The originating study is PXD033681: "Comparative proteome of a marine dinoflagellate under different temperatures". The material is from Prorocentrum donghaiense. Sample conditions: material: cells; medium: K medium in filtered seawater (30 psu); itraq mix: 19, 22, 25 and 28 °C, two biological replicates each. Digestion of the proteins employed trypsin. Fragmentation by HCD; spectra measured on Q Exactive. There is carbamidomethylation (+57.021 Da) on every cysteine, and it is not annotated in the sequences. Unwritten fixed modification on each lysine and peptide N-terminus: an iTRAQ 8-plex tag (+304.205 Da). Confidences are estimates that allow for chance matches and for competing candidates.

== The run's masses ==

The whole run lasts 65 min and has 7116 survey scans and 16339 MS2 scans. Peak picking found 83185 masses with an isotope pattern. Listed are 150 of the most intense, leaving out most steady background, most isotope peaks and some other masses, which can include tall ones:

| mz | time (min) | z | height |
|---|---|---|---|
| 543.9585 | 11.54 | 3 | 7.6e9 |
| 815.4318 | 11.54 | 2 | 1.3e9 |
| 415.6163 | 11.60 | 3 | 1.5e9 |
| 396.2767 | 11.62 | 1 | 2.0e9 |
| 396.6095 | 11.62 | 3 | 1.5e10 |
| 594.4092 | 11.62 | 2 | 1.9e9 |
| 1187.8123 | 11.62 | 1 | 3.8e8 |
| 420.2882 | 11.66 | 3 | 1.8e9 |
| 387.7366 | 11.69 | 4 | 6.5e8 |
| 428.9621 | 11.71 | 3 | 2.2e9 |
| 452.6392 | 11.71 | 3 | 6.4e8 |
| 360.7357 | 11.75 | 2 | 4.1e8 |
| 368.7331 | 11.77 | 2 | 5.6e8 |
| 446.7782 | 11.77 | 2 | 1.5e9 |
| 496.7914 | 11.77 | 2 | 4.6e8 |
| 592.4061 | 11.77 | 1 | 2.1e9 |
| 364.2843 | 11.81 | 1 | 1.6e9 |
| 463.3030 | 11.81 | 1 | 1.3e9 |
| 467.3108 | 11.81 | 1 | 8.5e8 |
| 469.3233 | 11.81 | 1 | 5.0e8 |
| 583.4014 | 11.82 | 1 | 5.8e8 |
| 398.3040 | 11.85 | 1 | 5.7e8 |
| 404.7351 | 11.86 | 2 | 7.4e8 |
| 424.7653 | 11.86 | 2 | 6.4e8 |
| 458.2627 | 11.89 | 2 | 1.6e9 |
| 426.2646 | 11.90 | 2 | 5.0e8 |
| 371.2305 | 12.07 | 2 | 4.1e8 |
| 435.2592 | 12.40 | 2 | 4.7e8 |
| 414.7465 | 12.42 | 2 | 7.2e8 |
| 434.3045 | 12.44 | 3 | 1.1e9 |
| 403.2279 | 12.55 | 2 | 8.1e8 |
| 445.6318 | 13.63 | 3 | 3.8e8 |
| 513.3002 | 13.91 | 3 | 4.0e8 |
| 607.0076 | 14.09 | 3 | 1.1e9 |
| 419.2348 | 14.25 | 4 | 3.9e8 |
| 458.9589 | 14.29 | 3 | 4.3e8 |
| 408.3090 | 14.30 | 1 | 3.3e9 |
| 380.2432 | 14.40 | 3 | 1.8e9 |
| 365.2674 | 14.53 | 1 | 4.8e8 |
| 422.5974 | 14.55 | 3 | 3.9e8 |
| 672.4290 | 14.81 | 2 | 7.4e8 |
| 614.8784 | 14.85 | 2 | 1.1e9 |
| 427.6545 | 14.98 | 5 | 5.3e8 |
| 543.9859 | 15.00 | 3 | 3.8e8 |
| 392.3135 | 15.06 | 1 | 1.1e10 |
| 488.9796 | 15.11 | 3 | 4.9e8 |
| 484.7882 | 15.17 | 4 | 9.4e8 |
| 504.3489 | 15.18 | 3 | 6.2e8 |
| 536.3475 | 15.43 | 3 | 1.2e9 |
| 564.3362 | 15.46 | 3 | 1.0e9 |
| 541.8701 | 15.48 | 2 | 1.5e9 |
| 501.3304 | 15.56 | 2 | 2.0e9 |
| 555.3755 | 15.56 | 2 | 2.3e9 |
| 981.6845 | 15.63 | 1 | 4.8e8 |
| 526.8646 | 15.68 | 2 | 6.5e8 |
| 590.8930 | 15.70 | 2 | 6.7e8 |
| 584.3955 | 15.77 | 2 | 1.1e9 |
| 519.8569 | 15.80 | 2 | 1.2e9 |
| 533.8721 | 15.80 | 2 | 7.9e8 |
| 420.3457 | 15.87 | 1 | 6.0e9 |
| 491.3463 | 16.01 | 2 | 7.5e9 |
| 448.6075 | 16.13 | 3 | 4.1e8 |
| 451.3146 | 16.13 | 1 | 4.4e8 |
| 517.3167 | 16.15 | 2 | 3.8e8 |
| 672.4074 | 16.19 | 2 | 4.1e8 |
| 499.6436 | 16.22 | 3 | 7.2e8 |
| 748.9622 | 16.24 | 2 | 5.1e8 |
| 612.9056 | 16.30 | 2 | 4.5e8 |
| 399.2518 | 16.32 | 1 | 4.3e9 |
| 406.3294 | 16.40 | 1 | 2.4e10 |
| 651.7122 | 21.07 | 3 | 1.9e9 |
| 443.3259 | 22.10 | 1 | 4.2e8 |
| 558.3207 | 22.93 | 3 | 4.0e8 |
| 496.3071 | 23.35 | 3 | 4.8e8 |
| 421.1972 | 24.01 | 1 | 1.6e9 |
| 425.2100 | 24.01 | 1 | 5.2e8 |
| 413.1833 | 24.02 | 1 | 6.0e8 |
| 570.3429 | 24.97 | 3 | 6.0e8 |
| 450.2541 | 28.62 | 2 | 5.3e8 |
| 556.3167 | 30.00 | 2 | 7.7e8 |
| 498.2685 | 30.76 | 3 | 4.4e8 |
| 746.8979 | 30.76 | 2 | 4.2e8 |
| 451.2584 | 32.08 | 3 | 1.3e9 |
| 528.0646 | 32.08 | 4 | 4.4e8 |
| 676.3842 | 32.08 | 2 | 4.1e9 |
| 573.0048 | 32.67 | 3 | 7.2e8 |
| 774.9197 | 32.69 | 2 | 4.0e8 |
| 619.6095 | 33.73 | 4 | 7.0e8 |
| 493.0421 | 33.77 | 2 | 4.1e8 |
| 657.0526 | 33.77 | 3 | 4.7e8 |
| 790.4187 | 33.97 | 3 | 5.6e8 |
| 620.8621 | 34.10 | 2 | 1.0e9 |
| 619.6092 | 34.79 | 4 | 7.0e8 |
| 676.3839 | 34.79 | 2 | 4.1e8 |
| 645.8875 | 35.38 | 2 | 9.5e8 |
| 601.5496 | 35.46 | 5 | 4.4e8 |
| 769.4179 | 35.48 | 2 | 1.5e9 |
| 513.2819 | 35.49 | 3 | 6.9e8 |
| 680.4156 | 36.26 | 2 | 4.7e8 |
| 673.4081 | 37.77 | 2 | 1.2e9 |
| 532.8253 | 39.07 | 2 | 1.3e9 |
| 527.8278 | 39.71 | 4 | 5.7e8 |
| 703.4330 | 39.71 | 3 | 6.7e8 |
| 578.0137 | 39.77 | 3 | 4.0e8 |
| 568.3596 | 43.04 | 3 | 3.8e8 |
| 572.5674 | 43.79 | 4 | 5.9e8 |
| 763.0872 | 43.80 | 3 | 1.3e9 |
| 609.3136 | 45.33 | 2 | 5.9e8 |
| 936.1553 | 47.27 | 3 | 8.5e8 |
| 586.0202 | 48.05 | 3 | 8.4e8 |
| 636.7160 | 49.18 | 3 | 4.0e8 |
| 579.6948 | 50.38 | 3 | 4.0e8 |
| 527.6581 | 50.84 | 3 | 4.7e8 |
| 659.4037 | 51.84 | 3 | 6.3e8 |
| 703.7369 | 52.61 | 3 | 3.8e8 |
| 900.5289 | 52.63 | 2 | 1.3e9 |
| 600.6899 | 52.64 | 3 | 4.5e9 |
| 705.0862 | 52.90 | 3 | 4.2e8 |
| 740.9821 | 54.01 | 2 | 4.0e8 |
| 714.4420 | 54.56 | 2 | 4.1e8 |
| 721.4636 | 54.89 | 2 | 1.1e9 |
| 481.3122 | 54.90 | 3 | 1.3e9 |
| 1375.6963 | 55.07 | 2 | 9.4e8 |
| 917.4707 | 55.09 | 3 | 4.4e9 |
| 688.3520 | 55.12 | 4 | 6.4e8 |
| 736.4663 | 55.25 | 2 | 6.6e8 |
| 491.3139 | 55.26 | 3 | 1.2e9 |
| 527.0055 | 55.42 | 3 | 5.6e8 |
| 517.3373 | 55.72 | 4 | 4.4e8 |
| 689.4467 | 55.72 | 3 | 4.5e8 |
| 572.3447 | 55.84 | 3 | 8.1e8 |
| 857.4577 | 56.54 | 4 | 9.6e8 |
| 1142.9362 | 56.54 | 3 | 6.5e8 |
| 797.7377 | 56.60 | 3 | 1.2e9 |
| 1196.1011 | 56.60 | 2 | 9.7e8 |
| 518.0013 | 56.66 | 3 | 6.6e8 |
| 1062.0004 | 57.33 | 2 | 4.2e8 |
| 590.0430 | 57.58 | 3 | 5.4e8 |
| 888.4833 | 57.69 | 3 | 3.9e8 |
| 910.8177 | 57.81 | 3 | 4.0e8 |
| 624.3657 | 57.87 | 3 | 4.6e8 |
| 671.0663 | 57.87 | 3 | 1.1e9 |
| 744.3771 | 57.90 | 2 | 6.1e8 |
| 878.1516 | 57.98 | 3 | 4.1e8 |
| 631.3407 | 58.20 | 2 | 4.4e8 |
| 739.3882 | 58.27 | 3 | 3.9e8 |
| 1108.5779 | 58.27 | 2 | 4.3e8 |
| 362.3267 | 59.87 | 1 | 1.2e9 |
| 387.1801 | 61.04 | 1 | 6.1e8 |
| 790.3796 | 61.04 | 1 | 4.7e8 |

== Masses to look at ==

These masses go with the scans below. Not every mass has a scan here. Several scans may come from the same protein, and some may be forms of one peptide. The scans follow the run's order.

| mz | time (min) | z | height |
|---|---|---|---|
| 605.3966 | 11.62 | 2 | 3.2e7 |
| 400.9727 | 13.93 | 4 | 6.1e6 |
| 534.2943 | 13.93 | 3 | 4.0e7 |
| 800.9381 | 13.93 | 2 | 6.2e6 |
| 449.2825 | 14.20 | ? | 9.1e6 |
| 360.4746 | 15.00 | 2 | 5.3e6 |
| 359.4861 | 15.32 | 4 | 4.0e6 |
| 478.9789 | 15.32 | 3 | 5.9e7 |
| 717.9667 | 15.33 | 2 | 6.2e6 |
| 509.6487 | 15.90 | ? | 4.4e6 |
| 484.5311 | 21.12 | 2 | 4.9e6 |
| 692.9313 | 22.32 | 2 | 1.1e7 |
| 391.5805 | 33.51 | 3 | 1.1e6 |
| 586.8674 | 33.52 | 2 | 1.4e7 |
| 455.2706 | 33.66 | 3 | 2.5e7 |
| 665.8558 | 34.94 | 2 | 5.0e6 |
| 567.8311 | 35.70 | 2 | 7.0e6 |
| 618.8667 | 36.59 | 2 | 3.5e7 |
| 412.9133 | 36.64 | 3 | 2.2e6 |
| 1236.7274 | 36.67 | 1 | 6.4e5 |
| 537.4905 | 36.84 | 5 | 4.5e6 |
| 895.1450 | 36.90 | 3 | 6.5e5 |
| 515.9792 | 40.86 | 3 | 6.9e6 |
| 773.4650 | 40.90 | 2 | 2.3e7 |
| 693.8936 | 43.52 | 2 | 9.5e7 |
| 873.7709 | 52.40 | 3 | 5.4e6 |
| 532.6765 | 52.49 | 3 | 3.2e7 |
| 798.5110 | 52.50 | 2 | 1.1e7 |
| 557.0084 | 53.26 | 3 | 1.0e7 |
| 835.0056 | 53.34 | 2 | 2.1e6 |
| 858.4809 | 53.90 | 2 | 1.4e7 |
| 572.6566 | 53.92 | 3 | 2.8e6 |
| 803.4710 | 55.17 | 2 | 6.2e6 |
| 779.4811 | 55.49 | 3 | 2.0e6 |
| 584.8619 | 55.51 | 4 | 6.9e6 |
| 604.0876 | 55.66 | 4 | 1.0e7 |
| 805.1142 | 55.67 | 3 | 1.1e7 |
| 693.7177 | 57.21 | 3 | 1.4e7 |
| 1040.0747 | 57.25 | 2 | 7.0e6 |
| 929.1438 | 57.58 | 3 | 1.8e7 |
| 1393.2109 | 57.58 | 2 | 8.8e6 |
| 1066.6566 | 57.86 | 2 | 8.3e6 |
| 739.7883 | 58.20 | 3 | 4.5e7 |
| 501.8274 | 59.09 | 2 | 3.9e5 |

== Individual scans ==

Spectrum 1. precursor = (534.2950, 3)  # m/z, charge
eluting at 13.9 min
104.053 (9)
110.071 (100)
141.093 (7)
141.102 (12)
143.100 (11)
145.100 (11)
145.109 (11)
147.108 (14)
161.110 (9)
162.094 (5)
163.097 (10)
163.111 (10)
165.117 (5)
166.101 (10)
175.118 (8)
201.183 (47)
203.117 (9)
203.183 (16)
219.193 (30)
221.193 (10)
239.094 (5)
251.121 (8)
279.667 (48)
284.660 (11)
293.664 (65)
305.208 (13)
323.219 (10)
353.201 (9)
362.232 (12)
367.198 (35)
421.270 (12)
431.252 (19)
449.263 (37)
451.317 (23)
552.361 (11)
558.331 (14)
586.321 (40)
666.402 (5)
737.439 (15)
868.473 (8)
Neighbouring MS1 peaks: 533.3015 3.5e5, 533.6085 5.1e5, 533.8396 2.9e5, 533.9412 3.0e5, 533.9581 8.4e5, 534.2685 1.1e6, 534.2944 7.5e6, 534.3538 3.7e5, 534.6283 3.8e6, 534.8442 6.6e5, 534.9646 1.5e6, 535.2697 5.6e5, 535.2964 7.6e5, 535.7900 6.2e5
What each peak is: {"y1": 451.317, "y2": 552.361, "y3": 666.402, "y4": 737.439, "y5": 868.473, "b1": 362.232, "b2": 449.263, "b3": 586.321, "b3++": 293.664, "b4++": 367.198, "b2-H2O": 431.252, "b3-H2O++": 284.660, "a2": 421.270, "a3": 558.331, "immonium M": 104.053, "immonium H": 110.071, "cleaved tag": 305.208}
Leading candidate: GSHFMANTK 0.99

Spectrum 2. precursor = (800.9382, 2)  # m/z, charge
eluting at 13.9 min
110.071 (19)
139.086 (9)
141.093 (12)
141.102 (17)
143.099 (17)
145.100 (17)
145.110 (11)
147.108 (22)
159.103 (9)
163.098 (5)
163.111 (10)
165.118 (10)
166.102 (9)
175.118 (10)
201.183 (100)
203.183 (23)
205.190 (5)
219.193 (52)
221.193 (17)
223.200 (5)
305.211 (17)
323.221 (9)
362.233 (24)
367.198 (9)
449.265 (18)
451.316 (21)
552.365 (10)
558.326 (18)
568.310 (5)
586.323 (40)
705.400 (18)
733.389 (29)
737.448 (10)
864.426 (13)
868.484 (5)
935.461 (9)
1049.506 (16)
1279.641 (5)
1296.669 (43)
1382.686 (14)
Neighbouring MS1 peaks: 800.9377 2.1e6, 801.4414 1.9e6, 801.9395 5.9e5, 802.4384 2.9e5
The same neutral mass as scan 1, at another charge and at about the same time. Recurring here: scan 1's b1, b2, b3, b4++, y1, y2, y4 and y5.
What each peak is: {"y1": 451.316, "y2": 552.365, "y4": 737.448, "y5": 868.484, "b1": 362.233, "b2": 449.265, "b3": 586.323, "b4": 733.389, "b4++": 367.198, "b5": 864.426, "b6": 935.461, "b7": 1049.506, "b3-H2O": 568.310, "a3": 558.326, "a4": 705.400, "immonium H": 110.071, "cleaved tag": 305.211}
Leading candidate: GSHFMANTK 0.99

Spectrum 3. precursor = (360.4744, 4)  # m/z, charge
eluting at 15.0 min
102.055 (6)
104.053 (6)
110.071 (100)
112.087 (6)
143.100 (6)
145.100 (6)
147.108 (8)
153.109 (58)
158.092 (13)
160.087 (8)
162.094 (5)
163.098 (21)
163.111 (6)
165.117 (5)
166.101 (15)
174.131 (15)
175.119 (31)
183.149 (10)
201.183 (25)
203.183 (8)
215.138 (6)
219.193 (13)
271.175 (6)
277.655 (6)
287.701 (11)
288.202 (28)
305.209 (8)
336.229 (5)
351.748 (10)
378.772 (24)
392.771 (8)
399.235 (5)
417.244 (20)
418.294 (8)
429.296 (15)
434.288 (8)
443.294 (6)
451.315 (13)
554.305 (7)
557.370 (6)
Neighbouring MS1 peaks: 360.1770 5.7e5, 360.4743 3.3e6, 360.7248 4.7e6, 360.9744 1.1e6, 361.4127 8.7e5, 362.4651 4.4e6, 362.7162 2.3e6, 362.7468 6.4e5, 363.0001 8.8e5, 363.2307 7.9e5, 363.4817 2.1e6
What each peak is: {"y1": 175.119, "y2": 288.202, "y3": 417.244, "y4": 554.305, "y4++": 277.655, "b1": 418.294, "b2++": 287.701, "b3++": 336.229, "b4++": 392.771, "b5++": 443.294, "y1-NH3": 158.092, "y2-NH3": 271.175, "y3-H2O": 399.235, "b2-NH3": 557.370, "b5-H2O++": 434.288, "internal-IT": 215.138, "immonium E": 102.055, "immonium H": 110.071, "immonium R-NH3": 112.087}
Leading candidate: LRPITHELR 0.99

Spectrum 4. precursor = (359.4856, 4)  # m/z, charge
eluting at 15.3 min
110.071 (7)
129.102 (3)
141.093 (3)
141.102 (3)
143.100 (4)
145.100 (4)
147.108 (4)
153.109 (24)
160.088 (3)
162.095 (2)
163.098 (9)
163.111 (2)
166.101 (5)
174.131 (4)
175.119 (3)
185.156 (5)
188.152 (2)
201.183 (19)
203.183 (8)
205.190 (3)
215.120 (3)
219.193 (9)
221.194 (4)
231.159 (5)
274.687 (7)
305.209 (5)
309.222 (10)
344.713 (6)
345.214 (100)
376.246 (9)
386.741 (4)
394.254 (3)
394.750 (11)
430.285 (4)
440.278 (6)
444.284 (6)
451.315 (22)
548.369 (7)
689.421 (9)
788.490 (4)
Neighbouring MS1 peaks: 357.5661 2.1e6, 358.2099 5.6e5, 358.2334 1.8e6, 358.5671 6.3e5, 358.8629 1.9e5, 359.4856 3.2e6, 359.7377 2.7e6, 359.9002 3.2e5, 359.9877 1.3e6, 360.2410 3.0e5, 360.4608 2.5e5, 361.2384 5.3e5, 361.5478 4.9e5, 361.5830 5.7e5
What each peak is: {"y1": 451.315, "y2": 548.369, "y2++": 274.687, "b1++": 231.159, "b3": 689.421, "b3++": 345.214, "b4": 788.490, "b4++": 394.750, "b5++": 444.284, "cleaved tag": 305.209}
Leading candidate: RIDVVPK 0.85

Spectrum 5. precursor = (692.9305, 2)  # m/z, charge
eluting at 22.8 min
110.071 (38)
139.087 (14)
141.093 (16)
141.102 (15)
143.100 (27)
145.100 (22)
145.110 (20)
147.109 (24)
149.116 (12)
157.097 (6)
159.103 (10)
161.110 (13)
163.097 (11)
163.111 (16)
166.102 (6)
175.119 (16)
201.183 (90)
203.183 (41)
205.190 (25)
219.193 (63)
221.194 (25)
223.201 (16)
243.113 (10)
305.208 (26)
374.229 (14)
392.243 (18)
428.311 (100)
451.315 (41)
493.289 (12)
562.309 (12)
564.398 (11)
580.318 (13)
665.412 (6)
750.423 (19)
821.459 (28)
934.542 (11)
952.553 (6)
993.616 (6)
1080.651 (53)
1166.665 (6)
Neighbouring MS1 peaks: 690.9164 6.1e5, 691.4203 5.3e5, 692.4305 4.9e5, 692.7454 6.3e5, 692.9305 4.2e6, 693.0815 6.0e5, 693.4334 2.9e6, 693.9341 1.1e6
What each peak is: {"y1": 451.315, "y2": 564.398, "y7": 993.616, "b1": 392.243, "b2": 493.289, "b3": 580.318, "b5": 750.423, "b6": 821.459, "b7": 934.542, "b3-H2O": 562.309, "cleaved tag": 305.208}
Leading candidate: STSLGAIK 0.50 or STSLGALK 0.50
These differ only by I and L, which have the same mass.

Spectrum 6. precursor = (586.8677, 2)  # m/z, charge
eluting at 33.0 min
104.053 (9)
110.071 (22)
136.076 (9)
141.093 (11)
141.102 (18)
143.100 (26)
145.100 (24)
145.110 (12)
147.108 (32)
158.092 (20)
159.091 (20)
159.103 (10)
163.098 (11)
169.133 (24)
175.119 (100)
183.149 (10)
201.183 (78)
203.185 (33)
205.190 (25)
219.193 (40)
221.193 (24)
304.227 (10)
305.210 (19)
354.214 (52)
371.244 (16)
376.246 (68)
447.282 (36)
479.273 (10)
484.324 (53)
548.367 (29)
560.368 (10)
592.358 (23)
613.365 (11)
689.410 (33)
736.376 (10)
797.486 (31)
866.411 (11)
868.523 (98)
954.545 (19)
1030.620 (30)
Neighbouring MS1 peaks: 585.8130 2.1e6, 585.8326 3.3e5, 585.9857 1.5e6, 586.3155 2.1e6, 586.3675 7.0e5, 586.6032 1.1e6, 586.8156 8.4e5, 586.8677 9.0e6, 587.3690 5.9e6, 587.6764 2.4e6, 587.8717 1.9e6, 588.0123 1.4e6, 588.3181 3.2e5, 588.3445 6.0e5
What each peak is: {"y1": 175.119, "y3": 371.244, "y4": 484.324, "y5": 613.365, "y7": 797.486, "b1": 376.246, "b2": 447.282, "b3": 560.368, "b4": 689.410, "y1-NH3": 158.092, "y3-NH3": 354.214, "cleaved tag": 305.210}
Leading candidate: AAIELPVR 0.90

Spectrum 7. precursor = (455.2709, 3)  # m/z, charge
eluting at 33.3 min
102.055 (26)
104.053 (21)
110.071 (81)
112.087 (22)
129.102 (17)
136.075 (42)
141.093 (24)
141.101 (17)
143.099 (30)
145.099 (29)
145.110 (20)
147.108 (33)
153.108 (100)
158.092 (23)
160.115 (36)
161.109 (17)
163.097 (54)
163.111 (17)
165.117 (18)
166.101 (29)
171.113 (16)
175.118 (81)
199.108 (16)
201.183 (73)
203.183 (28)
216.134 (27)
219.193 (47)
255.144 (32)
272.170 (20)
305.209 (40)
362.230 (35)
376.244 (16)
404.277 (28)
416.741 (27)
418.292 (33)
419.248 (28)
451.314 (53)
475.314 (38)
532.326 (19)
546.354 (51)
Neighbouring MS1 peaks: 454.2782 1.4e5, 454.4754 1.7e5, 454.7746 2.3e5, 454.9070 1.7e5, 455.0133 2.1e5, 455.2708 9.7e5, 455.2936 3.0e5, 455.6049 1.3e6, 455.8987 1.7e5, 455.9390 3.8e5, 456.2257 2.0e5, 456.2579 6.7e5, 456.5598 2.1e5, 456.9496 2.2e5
What each peak is: {"y1": 175.118, "y2": 272.170, "y3": 419.248, "y4": 532.326, "b1": 418.292, "b4++": 416.741, "y1-NH3": 158.092, "y2-NH3": 255.144, "immonium E": 102.055, "immonium R-NH3": 112.087, "cleaved tag": 305.209}
Leading candidate: IREELFPR 0.50 or LREELFPR 0.30
These differ only by I and L, which have the same mass.

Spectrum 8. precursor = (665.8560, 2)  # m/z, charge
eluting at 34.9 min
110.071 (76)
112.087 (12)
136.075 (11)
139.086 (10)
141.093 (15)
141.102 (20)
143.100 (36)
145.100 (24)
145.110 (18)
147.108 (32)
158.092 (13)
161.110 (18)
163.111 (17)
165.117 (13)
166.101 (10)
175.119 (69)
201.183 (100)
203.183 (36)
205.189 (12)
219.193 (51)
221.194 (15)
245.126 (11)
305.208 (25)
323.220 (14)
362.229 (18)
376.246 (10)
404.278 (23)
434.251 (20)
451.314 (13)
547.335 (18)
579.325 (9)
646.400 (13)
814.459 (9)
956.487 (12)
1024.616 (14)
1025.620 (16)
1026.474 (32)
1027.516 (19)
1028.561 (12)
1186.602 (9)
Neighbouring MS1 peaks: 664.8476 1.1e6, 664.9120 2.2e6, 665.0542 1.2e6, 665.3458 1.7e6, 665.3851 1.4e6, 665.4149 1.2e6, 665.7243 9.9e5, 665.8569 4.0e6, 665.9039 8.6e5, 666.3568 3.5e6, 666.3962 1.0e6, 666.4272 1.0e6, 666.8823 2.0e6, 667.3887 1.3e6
What each peak is: {"y1": 175.119, "y5": 579.325, "b1": 362.229, "b6": 956.487, "y1-NH3": 158.092, "y2-NH3": 245.126, "immonium R-NH3": 112.087}
Leading candidate: GNFEFGISR 0.90

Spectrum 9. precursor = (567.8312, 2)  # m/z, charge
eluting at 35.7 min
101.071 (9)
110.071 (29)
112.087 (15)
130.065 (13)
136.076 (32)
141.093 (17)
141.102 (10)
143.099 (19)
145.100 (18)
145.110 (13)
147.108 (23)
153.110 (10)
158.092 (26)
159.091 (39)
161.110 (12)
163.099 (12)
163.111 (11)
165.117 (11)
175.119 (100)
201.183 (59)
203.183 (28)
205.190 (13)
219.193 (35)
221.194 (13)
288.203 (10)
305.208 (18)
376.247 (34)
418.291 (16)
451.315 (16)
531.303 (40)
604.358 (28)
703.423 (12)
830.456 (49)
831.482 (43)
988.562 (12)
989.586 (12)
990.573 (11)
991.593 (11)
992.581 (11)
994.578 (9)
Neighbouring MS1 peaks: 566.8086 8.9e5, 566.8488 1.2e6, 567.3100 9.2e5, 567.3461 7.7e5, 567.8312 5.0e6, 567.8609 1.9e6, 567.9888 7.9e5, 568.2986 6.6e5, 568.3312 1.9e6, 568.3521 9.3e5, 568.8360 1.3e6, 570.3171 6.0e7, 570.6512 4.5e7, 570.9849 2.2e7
What each peak is: {"y1": 175.119, "y4": 531.303, "b1": 376.247, "b3": 604.358, "b4": 703.423, "y1-NH3": 158.092, "immonium R-NH3": 112.087, "immonium W": 159.091, "cleaved tag": 305.208}
Leading candidate: AIDVWAR 0.30

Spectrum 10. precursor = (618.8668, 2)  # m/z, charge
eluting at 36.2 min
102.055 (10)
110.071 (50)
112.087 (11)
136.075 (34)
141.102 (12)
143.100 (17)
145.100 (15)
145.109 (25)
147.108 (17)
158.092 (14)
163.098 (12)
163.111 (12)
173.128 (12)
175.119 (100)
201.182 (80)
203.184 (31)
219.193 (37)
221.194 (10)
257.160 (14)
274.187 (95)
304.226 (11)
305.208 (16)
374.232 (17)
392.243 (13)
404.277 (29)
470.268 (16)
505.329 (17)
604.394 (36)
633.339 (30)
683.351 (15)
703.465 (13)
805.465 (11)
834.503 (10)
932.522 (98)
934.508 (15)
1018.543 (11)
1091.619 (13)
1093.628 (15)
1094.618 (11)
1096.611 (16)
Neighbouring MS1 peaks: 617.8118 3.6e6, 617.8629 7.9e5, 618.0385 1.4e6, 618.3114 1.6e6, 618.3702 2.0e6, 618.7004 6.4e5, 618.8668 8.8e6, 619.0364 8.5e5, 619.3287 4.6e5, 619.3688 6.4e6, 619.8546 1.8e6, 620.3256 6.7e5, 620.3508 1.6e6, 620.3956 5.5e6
What each peak is: {"y1": 175.119, "y2": 274.187, "y5": 633.339, "b1": 392.243, "b2": 505.329, "b3": 604.394, "b4": 703.465, "b5": 834.503, "y1-NH3": 158.092, "y2-NH3": 257.160, "immonium E": 102.055, "immonium R-NH3": 112.087}
Leading candidate: SLVVMEVR 0.95

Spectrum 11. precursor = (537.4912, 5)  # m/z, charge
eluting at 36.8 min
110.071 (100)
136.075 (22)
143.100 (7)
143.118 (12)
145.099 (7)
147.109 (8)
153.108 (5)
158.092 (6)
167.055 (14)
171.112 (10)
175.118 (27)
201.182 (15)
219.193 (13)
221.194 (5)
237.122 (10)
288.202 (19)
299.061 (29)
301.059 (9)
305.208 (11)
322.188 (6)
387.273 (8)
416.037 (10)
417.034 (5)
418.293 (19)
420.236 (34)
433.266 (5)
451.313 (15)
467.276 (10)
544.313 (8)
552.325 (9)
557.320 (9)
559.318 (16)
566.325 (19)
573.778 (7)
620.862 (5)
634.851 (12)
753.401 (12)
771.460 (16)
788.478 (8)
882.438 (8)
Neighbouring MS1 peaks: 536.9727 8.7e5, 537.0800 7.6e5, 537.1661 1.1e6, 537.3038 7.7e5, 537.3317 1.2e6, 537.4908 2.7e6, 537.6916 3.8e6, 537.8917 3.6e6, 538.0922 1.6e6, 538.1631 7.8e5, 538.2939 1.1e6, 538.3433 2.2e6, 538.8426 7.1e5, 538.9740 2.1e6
What each peak is: {"y1": 175.118, "y3": 387.273, "y5": 559.318, "y7": 753.401, "y8": 882.438, "y10++": 573.778, "b1": 420.236, "b5++": 467.276, "b7++": 566.325, "b8++": 634.851, "y1-NH3": 158.092, "b7-H2O++": 557.320, "internal-VA-CO": 143.118, "internal-VA": 171.112, "immonium H": 110.071, "immonium Y": 136.075}
Leading candidate: DLRPFPTHVAVTYEGHGDLVR 0.99

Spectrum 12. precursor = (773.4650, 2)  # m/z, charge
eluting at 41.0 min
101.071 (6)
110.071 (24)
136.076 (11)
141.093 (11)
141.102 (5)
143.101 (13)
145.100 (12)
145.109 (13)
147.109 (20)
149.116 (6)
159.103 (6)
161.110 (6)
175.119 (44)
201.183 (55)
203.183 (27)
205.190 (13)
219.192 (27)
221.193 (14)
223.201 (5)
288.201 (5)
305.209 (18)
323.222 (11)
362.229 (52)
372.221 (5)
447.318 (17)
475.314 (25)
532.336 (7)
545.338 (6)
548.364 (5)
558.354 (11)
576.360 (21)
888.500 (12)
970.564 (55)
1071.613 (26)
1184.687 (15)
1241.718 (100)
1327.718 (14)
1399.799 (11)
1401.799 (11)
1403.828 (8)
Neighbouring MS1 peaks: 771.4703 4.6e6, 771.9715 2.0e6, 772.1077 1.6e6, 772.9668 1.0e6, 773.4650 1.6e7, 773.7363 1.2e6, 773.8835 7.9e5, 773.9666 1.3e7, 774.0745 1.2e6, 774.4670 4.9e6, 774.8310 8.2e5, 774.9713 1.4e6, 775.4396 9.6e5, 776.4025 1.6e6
What each peak is: {"y1": 175.119, "y2": 288.201, "y5": 545.338, "y9": 970.564, "y10": 1071.613, "y11": 1184.687, "b1": 362.229, "b2": 475.314, "b3": 576.360, "b6": 888.500, "y3-NH3": 372.221, "b3-H2O": 558.354, "b10-NH3": 1241.718, "a2": 447.318, "a3": 548.364, "immonium Q": 101.071, "cleaved tag": 305.209}
Leading candidate: GLTPSQIGVTLR 0.99

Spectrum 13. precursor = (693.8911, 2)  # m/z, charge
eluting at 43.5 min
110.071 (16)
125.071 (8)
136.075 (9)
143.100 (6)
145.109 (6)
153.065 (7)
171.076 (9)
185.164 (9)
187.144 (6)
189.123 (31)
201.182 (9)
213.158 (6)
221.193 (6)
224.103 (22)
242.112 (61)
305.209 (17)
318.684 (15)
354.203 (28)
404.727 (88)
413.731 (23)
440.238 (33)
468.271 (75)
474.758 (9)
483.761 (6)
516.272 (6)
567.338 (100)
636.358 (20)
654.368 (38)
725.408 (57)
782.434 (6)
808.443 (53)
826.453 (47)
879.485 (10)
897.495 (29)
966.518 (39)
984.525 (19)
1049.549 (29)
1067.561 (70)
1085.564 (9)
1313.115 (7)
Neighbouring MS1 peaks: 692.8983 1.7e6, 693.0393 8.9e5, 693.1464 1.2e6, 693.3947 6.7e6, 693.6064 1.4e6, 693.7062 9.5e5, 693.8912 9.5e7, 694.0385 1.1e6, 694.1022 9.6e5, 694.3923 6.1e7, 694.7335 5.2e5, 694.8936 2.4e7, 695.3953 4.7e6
What each peak is: {"y2": 189.123, "b1": 468.271, "b2": 567.338, "b3": 654.368, "b4": 725.408, "b5": 826.453, "b6": 897.495, "b7": 984.525, "b8": 1085.564, "b3-H2O": 636.358, "b5-H2O": 808.443, "b6-H2O": 879.485, "b7-H2O": 966.518, "b8-H2O": 1067.561, "internal-LV-CO": 185.164, "internal-LV": 213.158, "immonium Y": 136.075, "cleaved tag": 305.209}
Leading candidate: YVSATASTLVA 0.99

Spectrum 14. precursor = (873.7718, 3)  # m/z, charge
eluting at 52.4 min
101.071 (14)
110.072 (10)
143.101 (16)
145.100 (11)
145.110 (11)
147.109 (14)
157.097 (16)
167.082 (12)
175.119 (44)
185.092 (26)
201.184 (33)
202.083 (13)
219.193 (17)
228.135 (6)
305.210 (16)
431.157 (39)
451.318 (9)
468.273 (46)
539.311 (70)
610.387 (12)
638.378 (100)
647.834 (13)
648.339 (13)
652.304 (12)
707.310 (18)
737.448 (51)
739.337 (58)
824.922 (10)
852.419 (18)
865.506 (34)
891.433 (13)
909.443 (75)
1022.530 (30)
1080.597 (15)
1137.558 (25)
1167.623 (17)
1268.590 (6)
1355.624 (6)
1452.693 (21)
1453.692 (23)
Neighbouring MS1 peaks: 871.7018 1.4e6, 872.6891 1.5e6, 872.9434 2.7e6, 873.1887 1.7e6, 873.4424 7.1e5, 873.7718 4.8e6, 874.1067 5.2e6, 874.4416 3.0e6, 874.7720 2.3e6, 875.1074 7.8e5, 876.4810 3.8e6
What each peak is: {"y1": 175.119, "y5": 652.304, "y6": 739.337, "y7": 852.419, "y8": 909.443, "y9": 1022.530, "y10": 1137.558, "y11": 1268.590, "y12": 1355.624, "y13": 1452.693, "b1": 468.273, "b2": 539.311, "b3": 638.378, "b4": 737.448, "b5": 865.506, "b7": 1080.597, "b8": 1167.623, "y8-H2O": 891.433, "a3": 610.387, "internal-SP-CO": 157.097, "internal-SP-H2O": 167.082, "internal-SP": 185.092, "internal-NS": 202.083, "internal-VQ": 228.135, "internal-PSMD": 431.157, "immonium Q": 101.071, "cleaved tag": 305.210, "y13 iso1": 1453.692}
Leading candidate: YAVVQTNSPSMDIGISSNFER 0.99

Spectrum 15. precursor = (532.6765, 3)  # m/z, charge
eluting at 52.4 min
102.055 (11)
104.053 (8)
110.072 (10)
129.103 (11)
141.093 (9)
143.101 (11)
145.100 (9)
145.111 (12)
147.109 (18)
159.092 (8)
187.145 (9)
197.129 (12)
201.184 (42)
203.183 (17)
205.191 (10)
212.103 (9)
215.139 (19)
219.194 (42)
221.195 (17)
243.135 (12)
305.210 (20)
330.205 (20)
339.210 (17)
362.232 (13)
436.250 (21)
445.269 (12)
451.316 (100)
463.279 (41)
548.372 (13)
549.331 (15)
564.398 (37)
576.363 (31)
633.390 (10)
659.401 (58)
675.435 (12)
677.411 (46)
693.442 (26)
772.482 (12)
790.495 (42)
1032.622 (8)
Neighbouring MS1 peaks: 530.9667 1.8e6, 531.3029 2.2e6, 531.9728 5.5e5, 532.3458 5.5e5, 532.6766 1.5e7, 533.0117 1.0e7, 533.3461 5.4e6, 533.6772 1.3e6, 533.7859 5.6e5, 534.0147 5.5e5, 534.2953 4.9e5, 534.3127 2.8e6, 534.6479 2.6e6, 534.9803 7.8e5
What each peak is: {"y1": 451.316, "y2": 564.398, "y3": 693.442, "b1": 362.232, "b2": 463.279, "b3": 576.363, "b4": 677.411, "b5": 790.495, "b7": 1032.622, "y3-H2O": 675.435, "b2-H2O": 445.269, "b4-H2O": 659.401, "b5-H2O": 772.482, "a3": 548.372, "internal-TI-CO": 187.145, "internal-TI-H2O": 197.129, "internal-TI": 215.139, "internal-LE": 243.135, "immonium E": 102.055, "cleaved tag": 305.210}
Leading candidate: GTITLLELK 0.99

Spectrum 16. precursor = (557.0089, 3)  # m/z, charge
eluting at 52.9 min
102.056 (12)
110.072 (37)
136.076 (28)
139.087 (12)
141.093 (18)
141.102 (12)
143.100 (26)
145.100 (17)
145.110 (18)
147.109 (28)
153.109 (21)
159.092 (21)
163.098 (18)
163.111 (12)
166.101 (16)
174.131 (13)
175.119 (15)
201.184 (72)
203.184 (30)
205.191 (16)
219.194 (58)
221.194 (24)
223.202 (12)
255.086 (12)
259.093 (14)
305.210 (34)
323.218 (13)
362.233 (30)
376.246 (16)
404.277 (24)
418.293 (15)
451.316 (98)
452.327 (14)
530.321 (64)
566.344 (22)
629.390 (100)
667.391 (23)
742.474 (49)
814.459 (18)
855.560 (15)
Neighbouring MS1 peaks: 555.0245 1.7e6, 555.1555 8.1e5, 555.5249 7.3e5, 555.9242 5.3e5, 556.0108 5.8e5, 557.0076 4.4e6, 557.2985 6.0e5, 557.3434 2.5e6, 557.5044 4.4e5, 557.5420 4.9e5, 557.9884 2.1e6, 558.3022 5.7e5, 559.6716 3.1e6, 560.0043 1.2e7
What each peak is: {"y1": 451.316, "y2": 566.344, "y3": 667.391, "y4": 814.459, "b1": 362.233, "b3": 530.321, "b4": 629.390, "b5": 742.474, "b6": 855.560, "cleaved tag": 305.210}
Leading candidate: GPAVLLFTDK 0.99

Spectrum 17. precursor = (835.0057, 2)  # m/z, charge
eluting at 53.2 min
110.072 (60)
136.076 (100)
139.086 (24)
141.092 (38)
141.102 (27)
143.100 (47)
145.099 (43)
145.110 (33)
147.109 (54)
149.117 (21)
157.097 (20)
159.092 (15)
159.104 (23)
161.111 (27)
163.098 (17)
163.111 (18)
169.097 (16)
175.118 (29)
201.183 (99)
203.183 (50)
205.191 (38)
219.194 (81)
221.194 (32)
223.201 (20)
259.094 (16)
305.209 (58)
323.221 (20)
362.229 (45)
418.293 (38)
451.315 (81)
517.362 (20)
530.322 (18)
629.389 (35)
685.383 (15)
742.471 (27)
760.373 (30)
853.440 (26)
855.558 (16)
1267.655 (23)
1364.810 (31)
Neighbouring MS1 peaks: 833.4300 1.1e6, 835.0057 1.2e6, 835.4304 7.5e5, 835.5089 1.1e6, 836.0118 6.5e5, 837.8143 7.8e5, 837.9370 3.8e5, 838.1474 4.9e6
Same neutral mass as scan 16, at another charge and at about the same time. The peaks in common include scan 16's b1, b3, b4, b5, b6 and y1.
What each peak is: {"y1": 451.315, "b1": 362.229, "b3": 530.322, "b4": 629.389, "b5": 742.471, "b6": 855.558, "cleaved tag": 305.209}
Leading candidate: GPAVLLFTDK 0.99

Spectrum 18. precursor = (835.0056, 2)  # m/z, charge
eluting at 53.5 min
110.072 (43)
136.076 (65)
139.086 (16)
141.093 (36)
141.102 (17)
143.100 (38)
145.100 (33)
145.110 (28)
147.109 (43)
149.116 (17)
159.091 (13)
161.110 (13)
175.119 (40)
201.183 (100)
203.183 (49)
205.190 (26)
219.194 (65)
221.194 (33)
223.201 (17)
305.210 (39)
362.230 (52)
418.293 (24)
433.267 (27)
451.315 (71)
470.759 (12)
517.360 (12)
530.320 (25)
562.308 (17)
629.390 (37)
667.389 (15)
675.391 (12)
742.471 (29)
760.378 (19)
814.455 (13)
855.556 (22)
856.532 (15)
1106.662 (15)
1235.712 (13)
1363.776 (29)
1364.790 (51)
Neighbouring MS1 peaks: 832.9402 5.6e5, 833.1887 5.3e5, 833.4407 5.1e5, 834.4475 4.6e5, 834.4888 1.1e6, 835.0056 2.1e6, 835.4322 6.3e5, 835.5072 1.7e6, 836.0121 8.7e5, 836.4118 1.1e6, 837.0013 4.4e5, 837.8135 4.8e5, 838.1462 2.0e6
Same precursor as scan 17 and at about the same time. Recurring here: that scan's b1, b3, b4, b5, b6 and y1.
What each peak is: {"y1": 451.315, "y3": 667.389, "y4": 814.455, "b1": 362.230, "b3": 530.320, "b4": 629.390, "b5": 742.471, "b6": 855.556, "cleaved tag": 305.210}
Leading candidate: GPAVLLFTDK 0.99

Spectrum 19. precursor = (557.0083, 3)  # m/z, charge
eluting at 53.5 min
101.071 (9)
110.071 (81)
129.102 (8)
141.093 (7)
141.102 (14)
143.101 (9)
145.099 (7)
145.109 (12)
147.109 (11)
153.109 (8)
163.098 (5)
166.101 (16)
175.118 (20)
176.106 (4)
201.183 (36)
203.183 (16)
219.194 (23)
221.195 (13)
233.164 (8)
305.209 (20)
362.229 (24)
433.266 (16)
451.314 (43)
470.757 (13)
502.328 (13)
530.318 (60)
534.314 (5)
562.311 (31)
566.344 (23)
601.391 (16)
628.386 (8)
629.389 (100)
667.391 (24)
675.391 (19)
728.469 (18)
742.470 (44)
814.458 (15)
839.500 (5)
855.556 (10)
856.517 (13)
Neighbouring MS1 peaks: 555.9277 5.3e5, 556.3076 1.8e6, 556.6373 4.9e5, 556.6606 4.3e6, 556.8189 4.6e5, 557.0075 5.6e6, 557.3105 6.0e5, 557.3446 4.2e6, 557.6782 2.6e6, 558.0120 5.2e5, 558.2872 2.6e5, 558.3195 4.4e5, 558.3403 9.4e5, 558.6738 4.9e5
The same precursor as scan 16. Recurring here: that scan's b3, b4, b5, b6, y1, y2, y3 and y4.
What each peak is: {"y1": 451.314, "y2": 566.344, "y3": 667.391, "y4": 814.458, "b1": 362.229, "b3": 530.318, "b4": 629.389, "b5": 742.470, "b6": 855.556, "a3": 502.328, "a4": 601.391, "cleaved tag": 305.209}
Leading candidate: GPAVLLFTDK 0.99

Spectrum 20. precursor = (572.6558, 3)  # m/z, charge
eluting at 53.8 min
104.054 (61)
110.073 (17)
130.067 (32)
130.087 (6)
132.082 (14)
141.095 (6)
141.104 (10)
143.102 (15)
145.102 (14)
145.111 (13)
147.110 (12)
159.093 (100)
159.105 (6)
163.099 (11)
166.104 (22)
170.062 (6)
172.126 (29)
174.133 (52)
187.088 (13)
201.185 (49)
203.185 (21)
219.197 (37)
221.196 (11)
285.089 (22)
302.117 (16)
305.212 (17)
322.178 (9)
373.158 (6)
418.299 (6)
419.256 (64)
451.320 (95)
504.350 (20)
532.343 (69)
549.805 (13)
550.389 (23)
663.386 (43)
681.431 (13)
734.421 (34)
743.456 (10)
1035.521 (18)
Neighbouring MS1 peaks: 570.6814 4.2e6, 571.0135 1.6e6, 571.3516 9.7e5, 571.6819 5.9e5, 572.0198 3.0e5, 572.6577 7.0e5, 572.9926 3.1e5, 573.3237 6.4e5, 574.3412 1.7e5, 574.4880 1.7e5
What each peak is: {"y1": 451.320, "y2": 550.389, "y3": 681.431, "b1": 419.256, "b2": 532.343, "b3": 663.386, "b4": 734.421, "b6": 1035.521, "a2": 504.350, "internal-WD": 302.117, "immonium M": 104.054, "immonium W": 159.093, "cleaved tag": 305.212}
Leading candidate: NLMAWDMVK 0.90

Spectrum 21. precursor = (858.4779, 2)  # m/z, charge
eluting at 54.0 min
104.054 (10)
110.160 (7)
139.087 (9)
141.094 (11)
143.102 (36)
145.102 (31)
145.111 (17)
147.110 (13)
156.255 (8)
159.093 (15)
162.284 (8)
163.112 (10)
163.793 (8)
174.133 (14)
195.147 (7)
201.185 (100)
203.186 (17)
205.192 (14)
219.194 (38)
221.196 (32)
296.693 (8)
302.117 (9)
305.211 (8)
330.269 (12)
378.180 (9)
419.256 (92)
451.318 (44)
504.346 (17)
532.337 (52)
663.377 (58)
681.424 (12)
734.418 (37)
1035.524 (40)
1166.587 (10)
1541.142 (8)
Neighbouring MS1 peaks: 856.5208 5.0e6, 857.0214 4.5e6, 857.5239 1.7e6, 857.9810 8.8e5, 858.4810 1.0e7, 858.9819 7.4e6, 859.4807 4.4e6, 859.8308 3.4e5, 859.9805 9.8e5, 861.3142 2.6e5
The same neutral mass as scan 20, in a different charge state and at about the same time. Shared peaks include scan 20's b1, b2, b3, b4, b6, y1 and y3.
What each peak is: {"y1": 451.318, "y3": 681.424, "b1": 419.256, "b2": 532.337, "b3": 663.377, "b4": 734.418, "b6": 1035.524, "a2": 504.346, "immonium M": 104.054, "immonium W": 159.093, "cleaved tag": 305.211}
Leading candidate: NLMAWDMVK 0.90

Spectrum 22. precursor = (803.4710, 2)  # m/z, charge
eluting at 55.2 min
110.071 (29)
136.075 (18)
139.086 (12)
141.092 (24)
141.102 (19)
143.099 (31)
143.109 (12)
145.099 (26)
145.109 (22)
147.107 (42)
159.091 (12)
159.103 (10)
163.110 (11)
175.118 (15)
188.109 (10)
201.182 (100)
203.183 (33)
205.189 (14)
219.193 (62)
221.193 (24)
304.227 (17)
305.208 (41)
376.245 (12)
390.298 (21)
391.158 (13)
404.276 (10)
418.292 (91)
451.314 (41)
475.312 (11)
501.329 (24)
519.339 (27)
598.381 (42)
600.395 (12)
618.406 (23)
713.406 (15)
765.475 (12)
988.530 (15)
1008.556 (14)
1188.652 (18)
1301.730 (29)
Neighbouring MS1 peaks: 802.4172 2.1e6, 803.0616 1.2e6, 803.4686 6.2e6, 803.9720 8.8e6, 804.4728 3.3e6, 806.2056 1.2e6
What each peak is: {"y1": 451.314, "y2": 598.381, "y3": 713.406, "y5": 988.530, "y7": 1188.652, "b1": 418.292, "b2": 519.339, "b3": 618.406, "b4": 765.475, "b6": 1008.556, "b2-H2O": 501.329, "b3-H2O": 600.395, "a1": 390.298, "internal-FQD": 391.158, "cleaved tag": 305.208}
Leading candidate: ITVFQDFK 0.99

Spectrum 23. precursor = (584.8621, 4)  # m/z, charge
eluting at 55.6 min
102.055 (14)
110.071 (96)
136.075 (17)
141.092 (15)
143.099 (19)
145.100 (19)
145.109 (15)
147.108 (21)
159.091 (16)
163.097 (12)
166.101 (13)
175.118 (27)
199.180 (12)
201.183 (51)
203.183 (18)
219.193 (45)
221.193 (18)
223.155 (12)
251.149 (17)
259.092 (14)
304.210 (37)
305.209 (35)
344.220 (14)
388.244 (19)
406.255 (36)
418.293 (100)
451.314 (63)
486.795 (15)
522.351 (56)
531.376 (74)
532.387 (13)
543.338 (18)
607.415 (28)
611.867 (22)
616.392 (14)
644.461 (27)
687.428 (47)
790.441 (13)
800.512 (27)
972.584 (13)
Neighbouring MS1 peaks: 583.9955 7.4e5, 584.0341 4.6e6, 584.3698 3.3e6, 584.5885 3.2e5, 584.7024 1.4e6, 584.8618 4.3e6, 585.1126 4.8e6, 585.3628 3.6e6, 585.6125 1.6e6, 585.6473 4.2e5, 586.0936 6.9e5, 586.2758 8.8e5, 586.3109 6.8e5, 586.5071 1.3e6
What each peak is: {"y1": 175.118, "y2": 607.415, "y2++": 304.210, "y5": 972.584, "y5++": 486.795, "y6++": 543.338, "y7++": 611.867, "y10++": 790.441, "b1": 418.293, "b2": 531.376, "b3": 644.461, "internal-IH-CO": 223.155, "internal-IH": 251.149, "immonium E": 102.055, "immonium H": 110.071, "cleaved tag": 305.209}
Leading candidate: LIIIDEIHLLHDKR 0.99

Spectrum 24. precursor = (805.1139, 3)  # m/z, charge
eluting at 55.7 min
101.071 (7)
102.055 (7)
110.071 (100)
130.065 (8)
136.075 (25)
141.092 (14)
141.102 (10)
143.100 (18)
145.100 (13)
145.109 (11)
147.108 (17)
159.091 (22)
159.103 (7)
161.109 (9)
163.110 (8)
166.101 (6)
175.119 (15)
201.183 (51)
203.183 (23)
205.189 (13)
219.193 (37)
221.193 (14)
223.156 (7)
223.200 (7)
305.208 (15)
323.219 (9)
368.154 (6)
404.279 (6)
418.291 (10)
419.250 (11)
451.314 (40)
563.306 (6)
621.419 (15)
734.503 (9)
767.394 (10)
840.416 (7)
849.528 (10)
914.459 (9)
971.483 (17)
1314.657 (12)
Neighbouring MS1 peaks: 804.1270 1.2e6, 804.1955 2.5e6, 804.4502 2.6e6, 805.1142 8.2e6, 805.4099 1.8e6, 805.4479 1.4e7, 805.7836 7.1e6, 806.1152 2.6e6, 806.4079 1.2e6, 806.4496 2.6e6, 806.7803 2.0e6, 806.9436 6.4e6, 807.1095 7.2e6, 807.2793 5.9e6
What each peak is: {"y1": 451.314, "y3": 621.419, "y4": 734.503, "y5": 849.528, "b1": 419.250, "b3": 563.306, "b5": 767.394, "b6": 914.459, "b7": 971.483, "b10": 1314.657, "b13++": 840.416, "internal-TEH": 368.154, "immonium E": 102.055, "immonium H": 110.071}
Leading candidate: NGSFGFGITEHIDLGIK 0.99

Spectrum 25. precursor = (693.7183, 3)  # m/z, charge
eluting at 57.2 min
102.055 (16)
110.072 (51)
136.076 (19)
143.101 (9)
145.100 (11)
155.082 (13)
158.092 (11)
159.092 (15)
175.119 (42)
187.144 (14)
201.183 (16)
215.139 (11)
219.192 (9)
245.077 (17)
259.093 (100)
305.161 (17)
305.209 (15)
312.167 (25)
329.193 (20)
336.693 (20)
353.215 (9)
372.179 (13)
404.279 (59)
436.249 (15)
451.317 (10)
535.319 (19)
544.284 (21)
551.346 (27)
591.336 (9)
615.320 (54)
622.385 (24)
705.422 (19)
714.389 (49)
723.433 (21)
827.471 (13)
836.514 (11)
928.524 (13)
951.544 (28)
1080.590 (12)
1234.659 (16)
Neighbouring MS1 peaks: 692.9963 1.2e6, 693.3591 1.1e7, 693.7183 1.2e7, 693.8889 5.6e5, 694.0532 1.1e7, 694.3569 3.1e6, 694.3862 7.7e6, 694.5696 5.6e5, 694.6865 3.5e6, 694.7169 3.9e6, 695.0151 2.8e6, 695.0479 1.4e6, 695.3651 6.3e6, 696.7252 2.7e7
What each peak is: {"y1": 175.119, "y3": 329.193, "y5": 544.284, "y6": 615.320, "y7": 714.389, "y8": 827.471, "y9": 928.524, "b1": 404.279, "b2": 551.346, "b3": 622.385, "b4": 723.433, "b5": 836.514, "b6": 951.544, "b7": 1080.590, "y1-NH3": 158.092, "y3-NH3": 312.167, "b4-H2O": 705.422, "b9-H2O": 1234.659, "internal-PG": 155.082, "internal-TL-CO": 187.144, "internal-TL": 215.139, "internal-DE": 245.077, "immonium E": 102.055}
Leading candidate: VFATLDEATLVANTPGR 0.99

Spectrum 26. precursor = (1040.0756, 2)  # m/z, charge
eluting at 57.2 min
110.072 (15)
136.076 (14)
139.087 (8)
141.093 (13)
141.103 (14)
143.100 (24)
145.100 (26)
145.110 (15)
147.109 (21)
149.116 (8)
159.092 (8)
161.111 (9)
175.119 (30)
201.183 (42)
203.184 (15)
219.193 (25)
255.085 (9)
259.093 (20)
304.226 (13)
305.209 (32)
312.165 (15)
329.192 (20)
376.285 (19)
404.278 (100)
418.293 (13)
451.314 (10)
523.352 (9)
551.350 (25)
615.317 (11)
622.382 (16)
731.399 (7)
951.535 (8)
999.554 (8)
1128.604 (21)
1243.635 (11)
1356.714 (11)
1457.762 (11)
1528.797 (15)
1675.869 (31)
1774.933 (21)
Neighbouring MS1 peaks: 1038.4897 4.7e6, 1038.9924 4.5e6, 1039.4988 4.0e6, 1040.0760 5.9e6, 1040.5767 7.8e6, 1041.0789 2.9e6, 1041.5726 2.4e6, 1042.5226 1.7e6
The same neutral mass as scan 25, at another charge and at about the same time. Recurring here: that scan's b1, b2, b3, b6, y1, y3 and y6.
What each peak is: {"y1": 175.119, "y3": 329.192, "y6": 615.317, "y10": 999.554, "y11": 1128.604, "y12": 1243.635, "y13": 1356.714, "y14": 1457.762, "y15": 1528.797, "y16": 1675.869, "b1": 404.278, "b2": 551.350, "b3": 622.382, "b6": 951.535, "y3-NH3": 312.165, "a1": 376.285, "a2": 523.352}
Leading candidate: VFATLDEATLVANTPGR 0.99

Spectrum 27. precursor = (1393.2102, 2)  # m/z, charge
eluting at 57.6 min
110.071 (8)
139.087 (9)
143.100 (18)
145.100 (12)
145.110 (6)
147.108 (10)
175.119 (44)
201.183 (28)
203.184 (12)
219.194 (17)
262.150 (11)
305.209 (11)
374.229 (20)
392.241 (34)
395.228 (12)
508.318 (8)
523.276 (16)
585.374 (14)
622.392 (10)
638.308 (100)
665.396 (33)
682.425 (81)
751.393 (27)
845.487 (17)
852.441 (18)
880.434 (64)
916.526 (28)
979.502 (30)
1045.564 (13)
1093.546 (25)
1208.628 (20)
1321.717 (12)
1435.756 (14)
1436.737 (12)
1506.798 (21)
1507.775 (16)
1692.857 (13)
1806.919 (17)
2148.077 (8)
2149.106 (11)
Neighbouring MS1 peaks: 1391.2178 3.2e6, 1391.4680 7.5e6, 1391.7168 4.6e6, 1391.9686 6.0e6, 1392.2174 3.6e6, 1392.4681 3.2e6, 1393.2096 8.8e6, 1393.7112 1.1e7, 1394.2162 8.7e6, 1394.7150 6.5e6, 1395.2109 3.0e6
What each peak is: {"y1": 175.119, "y5": 585.374, "y6": 682.425, "y7": 845.487, "y8": 916.526, "y9": 1045.564, "y10": 1208.628, "y11": 1321.717, "y12": 1435.756, "y13": 1506.798, "y14": 1692.857, "y15": 1806.919, "y18": 2148.077, "b1": 392.241, "b2": 523.276, "b3": 638.308, "b4": 751.393, "b5": 880.434, "b6": 979.502, "b7": 1093.546, "y6-NH3": 665.396, "a5": 852.441, "internal-PPTV": 395.228, "cleaved tag": 305.209}
Leading candidate: SMDLEVNWANIYEAYPPTVIR 0.99

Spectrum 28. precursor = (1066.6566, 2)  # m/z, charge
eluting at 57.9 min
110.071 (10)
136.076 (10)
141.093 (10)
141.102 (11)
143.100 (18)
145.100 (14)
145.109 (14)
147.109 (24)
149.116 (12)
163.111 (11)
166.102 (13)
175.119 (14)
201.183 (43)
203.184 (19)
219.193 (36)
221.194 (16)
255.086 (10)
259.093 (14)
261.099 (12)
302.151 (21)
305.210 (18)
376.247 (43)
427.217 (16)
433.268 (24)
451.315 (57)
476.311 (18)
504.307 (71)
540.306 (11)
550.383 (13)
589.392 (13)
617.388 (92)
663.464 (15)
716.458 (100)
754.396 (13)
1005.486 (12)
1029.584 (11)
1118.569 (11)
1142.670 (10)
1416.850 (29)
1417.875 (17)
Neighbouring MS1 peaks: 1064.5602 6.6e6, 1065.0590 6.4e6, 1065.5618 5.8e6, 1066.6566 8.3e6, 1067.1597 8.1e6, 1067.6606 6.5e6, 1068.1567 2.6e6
What each peak is: {"y1": 451.315, "y2": 550.383, "y3": 663.464, "y10": 1416.850, "b1": 376.247, "b2": 433.268, "b3": 504.307, "b4": 617.388, "b5": 716.458, "b8": 1029.584, "b9": 1142.670, "a3": 476.311, "a4": 589.392, "internal-PSEL": 427.217, "cleaved tag": 305.210}
Leading candidate: AGALVPSELIVDLVK 0.99

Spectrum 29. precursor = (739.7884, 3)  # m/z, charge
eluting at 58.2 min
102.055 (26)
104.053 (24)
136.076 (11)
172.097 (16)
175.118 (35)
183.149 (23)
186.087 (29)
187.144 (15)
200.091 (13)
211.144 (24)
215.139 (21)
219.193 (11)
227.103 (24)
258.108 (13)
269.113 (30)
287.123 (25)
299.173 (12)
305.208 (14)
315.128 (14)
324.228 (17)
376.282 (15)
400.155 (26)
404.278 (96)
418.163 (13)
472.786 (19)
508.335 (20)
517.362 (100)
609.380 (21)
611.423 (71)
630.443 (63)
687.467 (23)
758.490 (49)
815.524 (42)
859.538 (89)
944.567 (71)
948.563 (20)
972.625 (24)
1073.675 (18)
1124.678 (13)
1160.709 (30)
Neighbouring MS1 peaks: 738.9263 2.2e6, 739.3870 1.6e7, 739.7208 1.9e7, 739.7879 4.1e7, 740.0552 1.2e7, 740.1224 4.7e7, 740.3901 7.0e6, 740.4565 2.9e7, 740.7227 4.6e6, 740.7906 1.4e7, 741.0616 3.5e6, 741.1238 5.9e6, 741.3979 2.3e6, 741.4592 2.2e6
What each peak is: {"y1": 175.118, "y5": 611.423, "y6": 758.490, "y7": 859.538, "y8": 972.625, "y9": 1073.675, "y10": 1160.709, "b1": 404.278, "b2": 517.362, "b3": 630.443, "b4": 687.467, "b5": 815.524, "b6": 944.567, "a1": 376.282, "internal-PI-CO": 183.149, "internal-GQ": 186.087, "internal-TL-CO": 187.144, "internal-PI": 211.144, "internal-TL": 215.139, "internal-QE": 258.108, "internal-LGQ": 299.173, "internal-GQE": 315.128, "internal-PII": 324.228, "immonium E": 102.055}
Leading candidate: VILGQELSTLTFPIILR 0.99

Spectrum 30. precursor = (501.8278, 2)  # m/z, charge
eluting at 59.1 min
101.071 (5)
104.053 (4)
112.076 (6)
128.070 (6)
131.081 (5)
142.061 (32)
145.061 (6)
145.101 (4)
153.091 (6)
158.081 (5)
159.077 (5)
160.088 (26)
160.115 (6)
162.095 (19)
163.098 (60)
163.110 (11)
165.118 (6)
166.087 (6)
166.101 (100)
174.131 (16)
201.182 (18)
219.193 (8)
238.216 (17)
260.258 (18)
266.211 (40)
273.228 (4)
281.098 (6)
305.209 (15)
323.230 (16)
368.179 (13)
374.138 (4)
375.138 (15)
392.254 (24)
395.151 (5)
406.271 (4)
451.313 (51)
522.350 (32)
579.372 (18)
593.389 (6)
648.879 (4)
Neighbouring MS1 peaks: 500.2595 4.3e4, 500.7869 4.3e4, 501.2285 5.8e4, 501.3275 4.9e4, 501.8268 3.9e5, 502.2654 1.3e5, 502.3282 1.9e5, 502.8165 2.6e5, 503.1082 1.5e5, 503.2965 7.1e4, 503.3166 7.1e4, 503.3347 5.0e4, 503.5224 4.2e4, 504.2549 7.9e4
What each peak is: -
Leading candidate: not identified

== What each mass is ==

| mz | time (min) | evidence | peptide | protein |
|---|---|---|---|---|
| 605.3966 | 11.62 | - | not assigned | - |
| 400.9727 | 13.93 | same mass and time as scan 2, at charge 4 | GSHFMANTK | Uncharacterized protein (A0ABN9YCA1) |
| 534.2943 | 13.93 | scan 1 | GSHFMANTK | Uncharacterized protein (A0ABN9YCA1) |
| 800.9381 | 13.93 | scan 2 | GSHFMANTK | Uncharacterized protein (A0ABN9YCA1) |
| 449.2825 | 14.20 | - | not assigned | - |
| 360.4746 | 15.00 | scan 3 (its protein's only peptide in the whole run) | LRPITHELR | Ribosome biogenesis protein NOP53 (A0ABN9VWR4) (rests on one peptide) |
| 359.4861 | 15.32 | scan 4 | RIDVVPK | COPA/B second beta-propeller domain-containing protein (A0ABN9RP23) |
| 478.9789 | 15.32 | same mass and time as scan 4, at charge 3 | RIDVVPK | COPA/B second beta-propeller domain-containing protein (A0ABN9RP23) |
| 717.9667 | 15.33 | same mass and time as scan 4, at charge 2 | RIDVVPK | COPA/B second beta-propeller domain-containing protein (A0ABN9RP23) |
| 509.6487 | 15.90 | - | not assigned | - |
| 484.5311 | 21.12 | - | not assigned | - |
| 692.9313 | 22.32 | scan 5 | STSLGAIK (I or L uncertain) | ADP,ATP carrier protein (A0ABN9TT00) |
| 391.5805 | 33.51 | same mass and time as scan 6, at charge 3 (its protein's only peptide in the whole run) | AAIELPVR | Transmembrane 9 superfamily member (A0ABN9ULE4) (rests on one peptide) |
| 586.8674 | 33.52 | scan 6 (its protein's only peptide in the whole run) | AAIELPVR | Transmembrane 9 superfamily member (A0ABN9ULE4) (rests on one peptide) |
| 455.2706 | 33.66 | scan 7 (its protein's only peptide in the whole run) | IREELFPR (I or L uncertain) | Protein translocase subunit SecA (A0ABN9U4H7) (rests on one peptide) |
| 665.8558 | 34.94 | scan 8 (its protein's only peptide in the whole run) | GNFEFGISR | Tetratricopeptide repeat protein 30 (A0ABN9U5S9) (rests on one peptide) |
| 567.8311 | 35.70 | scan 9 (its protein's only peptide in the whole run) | AIDVWAR (only a guess) | Peptidase M3A/M3B catalytic domain-containing protein (A0ABN9SCV2), if the peptide is right (rests on one peptide) |
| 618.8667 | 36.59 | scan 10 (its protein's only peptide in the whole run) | SLVVMEVR | SAP domain-containing protein (A0ABN9UDY6) (rests on one peptide) |
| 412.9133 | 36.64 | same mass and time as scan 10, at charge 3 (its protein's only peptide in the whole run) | SLVVMEVR | SAP domain-containing protein (A0ABN9UDY6) (rests on one peptide) |
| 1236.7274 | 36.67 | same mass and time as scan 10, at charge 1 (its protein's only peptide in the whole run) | SLVVMEVR | SAP domain-containing protein (A0ABN9UDY6) (rests on one peptide) |
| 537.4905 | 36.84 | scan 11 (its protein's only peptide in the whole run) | DLRPFPTHVAVTYEGHGDLVR | BOP1 N-terminal domain-containing protein (A0ABN9QQ57) (rests on one peptide) |
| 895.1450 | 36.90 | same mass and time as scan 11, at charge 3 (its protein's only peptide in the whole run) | DLRPFPTHVAVTYEGHGDLVR | BOP1 N-terminal domain-containing protein (A0ABN9QQ57) (rests on one peptide) |
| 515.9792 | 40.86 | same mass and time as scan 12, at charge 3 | GLTPSQIGVTLR | Small ribosomal subunit protein uS15 N-terminal domain-containing protein (A0ABN9TA35) |
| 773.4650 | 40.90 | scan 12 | GLTPSQIGVTLR | Small ribosomal subunit protein uS15 N-terminal domain-containing protein (A0ABN9TA35) |
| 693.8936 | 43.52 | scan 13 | YVSATASTLVA | Small ribosomal subunit protein uS15 N-terminal domain-containing protein (A0ABN9TA35) |
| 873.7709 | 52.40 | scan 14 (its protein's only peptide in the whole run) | YAVVQTNSPSMDIGISSNFER | Threonine synthase (A0ABN9XA86) (rests on one peptide) |
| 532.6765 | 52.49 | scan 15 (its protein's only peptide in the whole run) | GTITLLELK | EF-hand domain-containing protein (A0ABN9Y5T5) (rests on one peptide) |
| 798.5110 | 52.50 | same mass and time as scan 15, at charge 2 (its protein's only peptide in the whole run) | GTITLLELK | EF-hand domain-containing protein (A0ABN9Y5T5) (rests on one peptide) |
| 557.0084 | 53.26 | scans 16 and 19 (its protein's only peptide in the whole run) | GPAVLLFTDK | DnaJ homolog subfamily C member 16 (A0ABN9Y230) (rests on one peptide) |
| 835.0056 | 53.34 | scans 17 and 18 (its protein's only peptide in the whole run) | GPAVLLFTDK | DnaJ homolog subfamily C member 16 (A0ABN9Y230) (rests on one peptide) |
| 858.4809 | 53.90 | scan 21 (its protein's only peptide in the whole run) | NLMAWDMVK | Uncharacterized protein (A0ABN9X0U8) (rests on one peptide) |
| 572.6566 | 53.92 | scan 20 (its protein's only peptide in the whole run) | NLMAWDMVK | Uncharacterized protein (A0ABN9X0U8) (rests on one peptide) |
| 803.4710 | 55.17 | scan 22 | ITVFQDFK | COPA/B second beta-propeller domain-containing protein (A0ABN9RP23) |
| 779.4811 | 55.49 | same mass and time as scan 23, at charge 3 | LIIIDEIHLLHDKR | Uncharacterized protein (A0ABN9YCA1) |
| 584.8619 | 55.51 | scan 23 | LIIIDEIHLLHDKR | Uncharacterized protein (A0ABN9YCA1) |
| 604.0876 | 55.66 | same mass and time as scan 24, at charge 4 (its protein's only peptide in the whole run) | NGSFGFGITEHIDLGIK | 50S ribosomal protein L5, chloroplastic (A0ABN9U5U9) (rests on one peptide) |
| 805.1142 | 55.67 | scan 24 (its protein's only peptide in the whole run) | NGSFGFGITEHIDLGIK | 50S ribosomal protein L5, chloroplastic (A0ABN9U5U9) (rests on one peptide) |
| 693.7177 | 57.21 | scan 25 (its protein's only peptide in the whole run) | VFATLDEATLVANTPGR | Activator of Hsp90 ATPase N-terminal domain-containing protein (A0ABN9UQP5) (rests on one peptide) |
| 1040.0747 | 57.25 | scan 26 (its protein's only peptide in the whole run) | VFATLDEATLVANTPGR | Activator of Hsp90 ATPase N-terminal domain-containing protein (A0ABN9UQP5) (rests on one peptide) |
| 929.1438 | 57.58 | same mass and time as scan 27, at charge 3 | SMDLEVNWANIYEAYPPTVIR | ADP,ATP carrier protein (A0ABN9TT00) |
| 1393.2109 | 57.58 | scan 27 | SMDLEVNWANIYEAYPPTVIR | ADP,ATP carrier protein (A0ABN9TT00) |
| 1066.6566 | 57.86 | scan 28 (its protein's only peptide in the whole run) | AGALVPSELIVDLVK | UBC core domain-containing protein (A0ABN9VYG2) (rests on one peptide) |
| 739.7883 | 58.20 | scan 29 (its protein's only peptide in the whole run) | VILGQELSTLTFPIILR | GB1/RHD3-type G domain-containing protein (A0ABN9T6H2) (rests on one peptide) |
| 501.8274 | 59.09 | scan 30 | not assigned | - |

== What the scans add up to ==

- Scans 1, 2 and 23: 2 peptides of Uncharacterized protein (PCOR1329_LOCUS83561, A0ABN9YCA1, Prorocentrum cordatum). These scans cover residues 454-462 and 647-660 of its 2172 residues.
- Scans 4 and 22: 2 peptides of COPA/B second beta-propeller domain-containing protein (PCOR1329_LOCUS22429, A0ABN9RP23, Prorocentrum cordatum). These scans cover residues 64-71 and 112-118 of its 171 residues.
- Scans 5 and 27: 2 peptides of ADP,ATP carrier protein (PCOR1329_LOCUS42044, A0ABN9TT00, Prorocentrum cordatum). These scans cover residues 234-254 and 327-334 of its 363 residues.
- Scans 12 and 13: 2 peptides of Small ribosomal subunit protein uS15 N-terminal domain-containing protein (PCOR1329_LOCUS37094, A0ABN9TA35, Prorocentrum cordatum). These scans cover residues 41-52 and 138-148 of its 257 residues.